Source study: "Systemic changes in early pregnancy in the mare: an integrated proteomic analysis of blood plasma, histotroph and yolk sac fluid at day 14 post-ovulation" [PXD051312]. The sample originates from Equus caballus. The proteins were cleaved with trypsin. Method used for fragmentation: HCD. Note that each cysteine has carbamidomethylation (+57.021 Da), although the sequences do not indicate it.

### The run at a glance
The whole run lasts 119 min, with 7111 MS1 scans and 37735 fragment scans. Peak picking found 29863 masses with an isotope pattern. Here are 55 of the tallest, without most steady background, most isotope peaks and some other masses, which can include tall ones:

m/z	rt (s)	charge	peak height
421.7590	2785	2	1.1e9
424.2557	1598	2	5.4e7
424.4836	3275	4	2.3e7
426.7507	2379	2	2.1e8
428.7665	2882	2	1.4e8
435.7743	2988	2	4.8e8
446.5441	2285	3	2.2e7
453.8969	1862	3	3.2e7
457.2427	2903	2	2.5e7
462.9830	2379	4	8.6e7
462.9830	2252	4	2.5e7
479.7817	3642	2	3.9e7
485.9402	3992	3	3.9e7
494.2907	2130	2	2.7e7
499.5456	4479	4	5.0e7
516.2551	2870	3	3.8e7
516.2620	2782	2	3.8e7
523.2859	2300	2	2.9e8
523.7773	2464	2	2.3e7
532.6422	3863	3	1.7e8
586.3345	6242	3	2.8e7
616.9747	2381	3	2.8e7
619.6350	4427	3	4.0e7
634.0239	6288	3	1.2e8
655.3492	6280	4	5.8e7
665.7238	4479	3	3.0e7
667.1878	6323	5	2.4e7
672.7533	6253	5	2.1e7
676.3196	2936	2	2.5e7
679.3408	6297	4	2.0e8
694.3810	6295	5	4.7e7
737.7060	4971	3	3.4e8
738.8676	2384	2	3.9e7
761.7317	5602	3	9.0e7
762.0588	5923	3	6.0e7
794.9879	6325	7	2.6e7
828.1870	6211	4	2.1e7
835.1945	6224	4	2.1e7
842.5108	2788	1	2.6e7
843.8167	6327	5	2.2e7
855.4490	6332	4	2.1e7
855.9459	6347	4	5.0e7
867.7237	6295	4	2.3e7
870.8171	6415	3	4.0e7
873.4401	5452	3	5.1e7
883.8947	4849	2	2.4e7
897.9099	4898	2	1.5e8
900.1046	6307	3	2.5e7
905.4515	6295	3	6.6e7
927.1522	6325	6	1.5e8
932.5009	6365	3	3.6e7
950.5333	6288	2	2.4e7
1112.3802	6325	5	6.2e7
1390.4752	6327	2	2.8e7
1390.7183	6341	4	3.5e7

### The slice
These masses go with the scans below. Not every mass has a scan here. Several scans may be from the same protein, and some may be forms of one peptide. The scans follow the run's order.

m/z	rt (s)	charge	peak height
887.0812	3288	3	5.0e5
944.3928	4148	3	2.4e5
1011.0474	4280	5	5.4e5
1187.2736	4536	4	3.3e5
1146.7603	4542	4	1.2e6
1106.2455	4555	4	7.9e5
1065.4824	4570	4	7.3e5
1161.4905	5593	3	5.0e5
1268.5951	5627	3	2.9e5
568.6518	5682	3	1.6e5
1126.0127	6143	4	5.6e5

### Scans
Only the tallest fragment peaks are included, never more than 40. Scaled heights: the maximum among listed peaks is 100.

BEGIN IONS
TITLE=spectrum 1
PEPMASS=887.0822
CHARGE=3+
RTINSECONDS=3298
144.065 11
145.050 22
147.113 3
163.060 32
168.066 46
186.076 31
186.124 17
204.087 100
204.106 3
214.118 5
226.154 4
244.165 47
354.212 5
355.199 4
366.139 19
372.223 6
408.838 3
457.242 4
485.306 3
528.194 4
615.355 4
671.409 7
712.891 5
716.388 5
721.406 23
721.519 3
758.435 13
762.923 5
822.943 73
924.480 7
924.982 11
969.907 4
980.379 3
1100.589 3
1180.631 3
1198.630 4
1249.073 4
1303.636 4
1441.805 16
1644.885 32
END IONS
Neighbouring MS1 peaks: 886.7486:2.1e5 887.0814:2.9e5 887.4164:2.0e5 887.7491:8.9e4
Peptide: NVKDN[+1216.4229]LSSVLQPK as its M+1 isotope - 90%
Matched peaks:
144.065 ox HexNAc fragment
147.113 y1+
168.066 ox HexNAc-2H2O
186.076 ox HexNAc-H2O
186.124 a2+
204.087 ox HexNAc
214.118 b2+
226.154 y2-H2O+
244.165 y2+
354.212 y3-H2O+
355.199 y3-NH3+
366.139 ox HexHexNAc
372.223 y3+
457.242 b4+
485.306 y4+
528.194 ox Hex2HexNAc
671.409 y6+
721.406 Y0++
758.435 y7+
822.943 Y1++
924.480 Y2++
924.982 Y2++ 13C
1100.589 y10+
1180.631 b11-H2O+
1198.630 b11+
1441.805 Y0+
1644.885 Y1+

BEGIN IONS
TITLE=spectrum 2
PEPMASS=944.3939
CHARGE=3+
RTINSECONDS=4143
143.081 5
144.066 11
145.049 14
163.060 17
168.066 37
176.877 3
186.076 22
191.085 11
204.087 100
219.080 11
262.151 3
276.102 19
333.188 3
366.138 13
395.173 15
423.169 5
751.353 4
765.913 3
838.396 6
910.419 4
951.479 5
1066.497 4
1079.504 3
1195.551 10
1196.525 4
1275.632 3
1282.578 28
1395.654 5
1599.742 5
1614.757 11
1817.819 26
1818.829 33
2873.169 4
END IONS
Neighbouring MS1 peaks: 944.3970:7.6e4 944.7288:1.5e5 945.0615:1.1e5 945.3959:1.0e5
Peptide: SMGFISEDLSTN[+1216.4229]ASR - 90%
Matched peaks:
144.066 ox HexNAc fragment
168.066 ox HexNAc-2H2O
186.076 ox HexNAc-H2O
191.085 a2+
204.087 ox HexNAc
219.080 b2+
262.151 y2+
276.102 b3+
333.188 y3+
366.138 ox HexHexNAc
395.173 a4+
423.169 b4+
1079.504 y10+
1282.578 b12+
1614.757 Y0+
1817.819 Y1+
1818.829 Y1+ 13C

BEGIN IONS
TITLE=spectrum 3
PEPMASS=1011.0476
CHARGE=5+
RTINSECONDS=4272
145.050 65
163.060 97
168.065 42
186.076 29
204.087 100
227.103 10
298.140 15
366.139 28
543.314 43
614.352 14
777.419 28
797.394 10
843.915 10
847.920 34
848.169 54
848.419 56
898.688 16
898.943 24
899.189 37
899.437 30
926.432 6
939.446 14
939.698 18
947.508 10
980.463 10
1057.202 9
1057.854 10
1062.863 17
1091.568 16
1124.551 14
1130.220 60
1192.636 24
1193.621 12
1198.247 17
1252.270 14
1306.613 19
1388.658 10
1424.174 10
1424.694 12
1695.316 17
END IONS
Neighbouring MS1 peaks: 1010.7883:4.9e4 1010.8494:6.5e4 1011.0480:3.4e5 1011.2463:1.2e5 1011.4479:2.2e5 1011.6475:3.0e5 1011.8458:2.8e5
Peptide: AMRVNLLAANTHN[+1864.6342]TSMHMTGSGIYAPEAVK as its M+1 isotope - 90%
Matched peaks:
168.065 ox HexNAc-2H2O
186.076 ox HexNAc-H2O
204.087 ox HexNAc
227.103 int(PE)
298.140 int(APE)
366.139 ox HexHexNAc
543.314 y5+
614.352 y6+
777.419 y7+
847.920 Y1++++
848.169 Y1++++ 13C
848.419 Y1++++ 13C2
898.688 Y2++++
898.943 Y2++++ 13C
899.189 Y2++++ 13C2
899.437 Y2++++ 13C3
947.508 y9+
1091.568 y11+
1130.220 Y1+++
1192.636 y12+
1306.613 y13-NH3+

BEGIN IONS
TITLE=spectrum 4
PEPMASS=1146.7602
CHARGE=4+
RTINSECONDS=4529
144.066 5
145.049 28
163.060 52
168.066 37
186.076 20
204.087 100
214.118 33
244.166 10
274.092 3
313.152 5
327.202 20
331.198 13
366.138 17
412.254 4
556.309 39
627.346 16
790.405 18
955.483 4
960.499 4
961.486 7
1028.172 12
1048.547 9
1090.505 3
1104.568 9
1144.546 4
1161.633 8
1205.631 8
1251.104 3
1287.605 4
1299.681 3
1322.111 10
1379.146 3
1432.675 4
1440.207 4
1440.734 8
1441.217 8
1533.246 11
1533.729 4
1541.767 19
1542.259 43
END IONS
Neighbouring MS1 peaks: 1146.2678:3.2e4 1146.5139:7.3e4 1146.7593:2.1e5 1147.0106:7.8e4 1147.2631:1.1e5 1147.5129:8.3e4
Peptide: VNLLAANTHNIHMN[+1702.5813]MTGSGIYAPQSPK as its M+2 isotope - 90%
Matched peaks:
144.066 ox HexNAc fragment
168.066 ox HexNAc-2H2O
186.076 ox HexNAc-H2O
204.087 ox HexNAc
214.118 b2+
244.166 y2+
313.152 int(PQS)
327.202 b3+
331.198 y3+
366.138 ox HexHexNAc
412.254 int(NLLA)
556.309 y5+
627.346 y6+
790.405 y7+
1028.172 Y1+++
1048.547 b10+
1104.568 y11+
1161.633 b11+
1205.631 y12+
1432.675 y14-H2O+
1440.207 Y0++
1541.767 Y1++
1542.259 Y1++ 13C

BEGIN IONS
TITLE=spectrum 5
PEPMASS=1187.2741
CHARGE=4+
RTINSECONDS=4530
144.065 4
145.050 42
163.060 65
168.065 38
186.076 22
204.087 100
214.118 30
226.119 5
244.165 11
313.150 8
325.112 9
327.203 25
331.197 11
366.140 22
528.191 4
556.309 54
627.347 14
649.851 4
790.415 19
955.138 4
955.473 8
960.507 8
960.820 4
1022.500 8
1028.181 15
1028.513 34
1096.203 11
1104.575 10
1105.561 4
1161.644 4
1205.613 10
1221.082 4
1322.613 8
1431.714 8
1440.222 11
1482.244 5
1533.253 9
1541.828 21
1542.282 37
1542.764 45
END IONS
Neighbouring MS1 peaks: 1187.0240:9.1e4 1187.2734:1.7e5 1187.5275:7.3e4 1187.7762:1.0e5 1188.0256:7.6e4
Peptide: VNLLAANTHNIHMN[+1864.6342]MTGSGIYAPQSPK as its M+2 isotope - 90%
Matched peaks:
144.065 ox HexNAc fragment
168.065 ox HexNAc-2H2O
186.076 ox HexNAc-H2O
204.087 ox HexNAc
214.118 b2+
226.119 int(PQ)
244.165 y2+
313.150 int(PQS)
327.203 b3+
331.197 y3+
366.140 ox HexHexNAc
528.191 ox Hex2HexNAc
556.309 y5+
627.347 y6+
649.851 b12++
790.415 y7+
960.507 y9+
1028.181 Y1+++
1028.513 Y1+++ 13C
1104.575 y11+
1161.644 b11+
1205.613 y12+
1440.222 Y0++

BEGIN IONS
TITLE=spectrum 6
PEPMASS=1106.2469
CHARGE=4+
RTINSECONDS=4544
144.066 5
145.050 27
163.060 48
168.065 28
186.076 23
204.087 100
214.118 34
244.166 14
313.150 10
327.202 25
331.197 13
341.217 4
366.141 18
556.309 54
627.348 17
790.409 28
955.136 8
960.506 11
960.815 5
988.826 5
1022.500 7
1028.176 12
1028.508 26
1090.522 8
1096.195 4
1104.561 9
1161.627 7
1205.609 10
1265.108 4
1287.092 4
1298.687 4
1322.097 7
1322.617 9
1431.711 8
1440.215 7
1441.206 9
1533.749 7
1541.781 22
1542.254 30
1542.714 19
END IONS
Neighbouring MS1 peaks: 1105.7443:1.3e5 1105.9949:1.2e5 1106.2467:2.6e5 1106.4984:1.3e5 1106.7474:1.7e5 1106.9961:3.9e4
Peptide: VNLLAANTHNIHMN[+1540.5285]MTGSGIYAPQSPK as its M+2 isotope - 90%
Matched peaks:
144.066 ox HexNAc fragment
168.065 ox HexNAc-2H2O
186.076 ox HexNAc-H2O
204.087 ox HexNAc
214.118 b2+
244.166 y2+
313.150 int(PQS)
327.202 b3+
331.197 y3+
341.217 int(NLL)
366.141 ox HexHexNAc
556.309 y5+
627.348 y6+
790.409 y7+
960.506 y9+
1028.176 Y1+++
1028.508 Y1+++ 13C
1104.561 y11+
1161.627 b11+
1205.609 y12+
1298.687 b12+
1440.215 Y0++
1541.781 Y1++

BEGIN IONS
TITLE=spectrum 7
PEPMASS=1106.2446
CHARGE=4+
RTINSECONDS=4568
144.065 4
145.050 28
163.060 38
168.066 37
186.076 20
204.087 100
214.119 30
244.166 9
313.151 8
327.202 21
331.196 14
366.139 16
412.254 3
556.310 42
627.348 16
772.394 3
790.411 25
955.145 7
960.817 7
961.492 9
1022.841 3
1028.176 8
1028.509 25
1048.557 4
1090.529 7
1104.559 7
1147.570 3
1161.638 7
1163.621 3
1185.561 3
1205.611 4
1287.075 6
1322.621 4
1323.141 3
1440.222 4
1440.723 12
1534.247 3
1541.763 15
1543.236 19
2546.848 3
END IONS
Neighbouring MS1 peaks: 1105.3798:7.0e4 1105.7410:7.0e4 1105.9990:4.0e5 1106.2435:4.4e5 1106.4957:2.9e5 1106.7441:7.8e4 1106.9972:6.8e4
Peptide: VNLLAANTHNIHMN[+1540.5285]MTGSGIYAPQSPK as its M+2 isotope - 90%
Matched peaks:
144.065 ox HexNAc fragment
168.066 ox HexNAc-2H2O
186.076 ox HexNAc-H2O
204.087 ox HexNAc
214.119 b2+
244.166 y2+
313.151 int(PQS)
327.202 b3+
331.196 y3+
366.139 ox HexHexNAc
412.254 int(NLLA)
556.310 y5+
627.348 y6+
772.394 b14++
790.411 y7+
1028.176 Y1+++
1028.509 Y1+++ 13C
1048.557 b10+
1104.559 y11+
1161.638 b11+
1205.611 y12+
1440.222 Y0++
1440.723 Y0++ 13C
1541.763 Y1++

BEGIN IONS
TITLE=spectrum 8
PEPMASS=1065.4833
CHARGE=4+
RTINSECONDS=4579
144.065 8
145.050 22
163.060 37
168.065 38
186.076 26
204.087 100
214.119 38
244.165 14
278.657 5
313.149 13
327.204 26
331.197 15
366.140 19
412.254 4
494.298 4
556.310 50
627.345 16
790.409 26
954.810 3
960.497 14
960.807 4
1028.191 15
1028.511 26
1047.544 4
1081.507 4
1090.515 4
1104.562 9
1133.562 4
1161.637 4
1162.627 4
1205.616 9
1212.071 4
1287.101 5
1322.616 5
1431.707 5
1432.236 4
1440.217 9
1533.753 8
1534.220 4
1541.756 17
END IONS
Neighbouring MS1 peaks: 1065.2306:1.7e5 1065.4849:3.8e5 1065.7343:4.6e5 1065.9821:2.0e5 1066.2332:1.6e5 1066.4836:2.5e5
Peptide: VNLLAANTHNIHMN[+1378.4757]MTGSGIYAPQSPK as its M+1 isotope - 90%
Matched peaks:
144.065 ox HexNAc fragment
168.065 ox HexNAc-2H2O
186.076 ox HexNAc-H2O
204.087 ox HexNAc
214.119 b2+
244.165 y2+
278.657 y5++
313.149 int(PQS)
327.204 b3+
331.197 y3+
366.140 ox HexHexNAc
412.254 int(NLLA)
494.298 b5-NH3+
556.310 y5+
627.345 y6+
790.409 y7+
1047.544 y10+
1104.562 y11+
1161.637 b11+
1205.616 y12+
1212.071 y23-NH3++
1440.217 Y0++
1541.756 Y1++

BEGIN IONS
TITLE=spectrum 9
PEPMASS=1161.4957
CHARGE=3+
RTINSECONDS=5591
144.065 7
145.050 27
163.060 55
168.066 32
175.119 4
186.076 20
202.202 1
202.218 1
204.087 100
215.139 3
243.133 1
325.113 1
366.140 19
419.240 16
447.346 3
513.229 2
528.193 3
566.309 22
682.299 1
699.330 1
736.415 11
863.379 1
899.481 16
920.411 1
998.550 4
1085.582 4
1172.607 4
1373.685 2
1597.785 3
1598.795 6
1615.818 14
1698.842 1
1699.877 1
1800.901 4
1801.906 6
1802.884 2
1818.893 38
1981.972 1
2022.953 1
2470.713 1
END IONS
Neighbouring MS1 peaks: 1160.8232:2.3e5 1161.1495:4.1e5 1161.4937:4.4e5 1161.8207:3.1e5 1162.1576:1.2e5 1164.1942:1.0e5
Peptide: ELSN[+1864.6342]SSVYGIFPFR as its M+2 isotope - 90%
Matched peaks:
144.065 ox HexNAc fragment
168.066 ox HexNAc-2H2O
175.119 y1+
186.076 ox HexNAc-H2O
204.087 ox HexNAc
215.139 a2+
243.133 b2+
366.140 ox HexHexNAc
419.240 y3+
513.229 b5-H2O+
528.193 ox Hex2HexNAc
566.309 y4+
699.330 b7-H2O+
736.415 y6+
863.379 b8-NH3+
899.481 y7+
920.411 b9-NH3+
998.550 y8+
1085.582 y9+
1172.607 y10+
1373.685 y12+
1615.818 Y0+
1818.893 Y1+

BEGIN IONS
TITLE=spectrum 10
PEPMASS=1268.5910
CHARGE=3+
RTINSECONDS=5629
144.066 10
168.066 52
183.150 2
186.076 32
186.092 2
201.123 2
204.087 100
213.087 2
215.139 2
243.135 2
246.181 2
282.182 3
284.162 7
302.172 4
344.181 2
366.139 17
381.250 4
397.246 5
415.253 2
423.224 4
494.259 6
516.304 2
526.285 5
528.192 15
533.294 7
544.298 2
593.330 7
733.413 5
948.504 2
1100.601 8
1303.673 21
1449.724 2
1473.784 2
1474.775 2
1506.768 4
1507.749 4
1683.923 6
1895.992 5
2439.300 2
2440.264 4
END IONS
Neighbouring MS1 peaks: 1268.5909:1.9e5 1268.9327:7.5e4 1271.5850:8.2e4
Peptide: unidentified

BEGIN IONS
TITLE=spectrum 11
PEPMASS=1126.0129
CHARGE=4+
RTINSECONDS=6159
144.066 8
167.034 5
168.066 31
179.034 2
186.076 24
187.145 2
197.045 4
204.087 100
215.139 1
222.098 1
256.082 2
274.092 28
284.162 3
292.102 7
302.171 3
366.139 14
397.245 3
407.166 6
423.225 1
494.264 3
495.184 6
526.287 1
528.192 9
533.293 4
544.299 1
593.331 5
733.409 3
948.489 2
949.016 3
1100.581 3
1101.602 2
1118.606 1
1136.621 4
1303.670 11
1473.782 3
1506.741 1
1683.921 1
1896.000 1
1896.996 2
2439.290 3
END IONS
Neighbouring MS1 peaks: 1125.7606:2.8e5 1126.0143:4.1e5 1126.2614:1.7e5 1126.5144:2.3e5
Peptide: unknown

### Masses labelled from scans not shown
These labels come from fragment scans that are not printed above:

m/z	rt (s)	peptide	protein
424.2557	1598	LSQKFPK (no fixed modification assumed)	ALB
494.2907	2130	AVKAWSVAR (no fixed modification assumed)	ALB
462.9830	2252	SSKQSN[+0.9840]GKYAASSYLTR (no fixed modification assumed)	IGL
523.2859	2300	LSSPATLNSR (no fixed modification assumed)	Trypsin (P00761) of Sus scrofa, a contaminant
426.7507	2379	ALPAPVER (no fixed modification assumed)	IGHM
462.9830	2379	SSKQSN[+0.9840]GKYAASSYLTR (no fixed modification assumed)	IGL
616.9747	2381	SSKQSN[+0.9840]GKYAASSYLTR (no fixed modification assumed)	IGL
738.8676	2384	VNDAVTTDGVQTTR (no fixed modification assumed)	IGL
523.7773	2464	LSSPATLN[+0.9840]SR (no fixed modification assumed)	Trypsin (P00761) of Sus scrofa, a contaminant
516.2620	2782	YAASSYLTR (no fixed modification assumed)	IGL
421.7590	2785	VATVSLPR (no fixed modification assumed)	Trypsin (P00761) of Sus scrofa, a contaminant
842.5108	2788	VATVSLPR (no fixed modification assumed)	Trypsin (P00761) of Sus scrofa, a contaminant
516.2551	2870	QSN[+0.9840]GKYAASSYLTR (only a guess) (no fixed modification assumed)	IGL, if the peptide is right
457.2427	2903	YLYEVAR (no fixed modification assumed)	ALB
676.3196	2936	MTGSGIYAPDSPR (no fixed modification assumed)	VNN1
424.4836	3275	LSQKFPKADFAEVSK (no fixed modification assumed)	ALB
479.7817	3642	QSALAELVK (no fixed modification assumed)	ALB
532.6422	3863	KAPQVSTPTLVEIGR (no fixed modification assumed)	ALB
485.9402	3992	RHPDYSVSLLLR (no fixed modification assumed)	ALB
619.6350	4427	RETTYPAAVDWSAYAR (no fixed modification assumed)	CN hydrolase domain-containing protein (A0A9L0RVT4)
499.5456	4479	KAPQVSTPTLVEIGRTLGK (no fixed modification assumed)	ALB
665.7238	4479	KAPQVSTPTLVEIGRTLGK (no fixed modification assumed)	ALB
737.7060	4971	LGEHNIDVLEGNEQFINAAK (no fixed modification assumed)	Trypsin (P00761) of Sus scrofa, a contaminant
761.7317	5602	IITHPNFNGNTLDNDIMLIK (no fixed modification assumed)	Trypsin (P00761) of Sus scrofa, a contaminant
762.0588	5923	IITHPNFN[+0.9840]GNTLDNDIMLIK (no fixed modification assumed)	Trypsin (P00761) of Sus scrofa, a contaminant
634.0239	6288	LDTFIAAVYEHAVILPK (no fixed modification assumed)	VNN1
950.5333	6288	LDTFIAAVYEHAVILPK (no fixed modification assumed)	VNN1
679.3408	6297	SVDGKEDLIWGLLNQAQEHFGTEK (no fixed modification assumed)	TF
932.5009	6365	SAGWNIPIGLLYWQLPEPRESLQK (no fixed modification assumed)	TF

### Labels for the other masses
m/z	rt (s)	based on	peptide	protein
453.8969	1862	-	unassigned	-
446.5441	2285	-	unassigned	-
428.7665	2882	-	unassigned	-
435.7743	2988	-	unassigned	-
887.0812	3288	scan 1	NVKDN[+1216.4229]LSSVLQPK as its M+1 isotope	Mucin 4, cell surface associated (A0A5F5PJL2)
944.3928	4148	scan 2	SMGFISEDLSTN[+1216.4229]ASR	AGA
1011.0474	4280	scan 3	AMRVNLLAANTHN[+1864.6342]TSMHMTGSGIYAPEAVK as its M+1 isotope	CN hydrolase domain-containing protein (A0A9L0RVT4)
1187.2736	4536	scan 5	VNLLAANTHNIHMN[+1864.6342]MTGSGIYAPQSPK as its M+2 isotope	VNN1
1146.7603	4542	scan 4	VNLLAANTHNIHMN[+1702.5813]MTGSGIYAPQSPK as its M+2 isotope	VNN1
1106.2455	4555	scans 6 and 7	VNLLAANTHNIHMN[+1540.5285]MTGSGIYAPQSPK as its M+2 isotope	VNN1
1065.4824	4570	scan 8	VNLLAANTHNIHMN[+1378.4757]MTGSGIYAPQSPK as its M+1 isotope	VNN1
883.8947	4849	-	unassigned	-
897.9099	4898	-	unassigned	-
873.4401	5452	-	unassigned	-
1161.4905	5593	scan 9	ELSN[+1864.6342]SSVYGIFPFR as its M+2 isotope	A2ML1
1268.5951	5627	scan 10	unassigned	-
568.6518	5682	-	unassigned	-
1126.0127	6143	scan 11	unassigned	-
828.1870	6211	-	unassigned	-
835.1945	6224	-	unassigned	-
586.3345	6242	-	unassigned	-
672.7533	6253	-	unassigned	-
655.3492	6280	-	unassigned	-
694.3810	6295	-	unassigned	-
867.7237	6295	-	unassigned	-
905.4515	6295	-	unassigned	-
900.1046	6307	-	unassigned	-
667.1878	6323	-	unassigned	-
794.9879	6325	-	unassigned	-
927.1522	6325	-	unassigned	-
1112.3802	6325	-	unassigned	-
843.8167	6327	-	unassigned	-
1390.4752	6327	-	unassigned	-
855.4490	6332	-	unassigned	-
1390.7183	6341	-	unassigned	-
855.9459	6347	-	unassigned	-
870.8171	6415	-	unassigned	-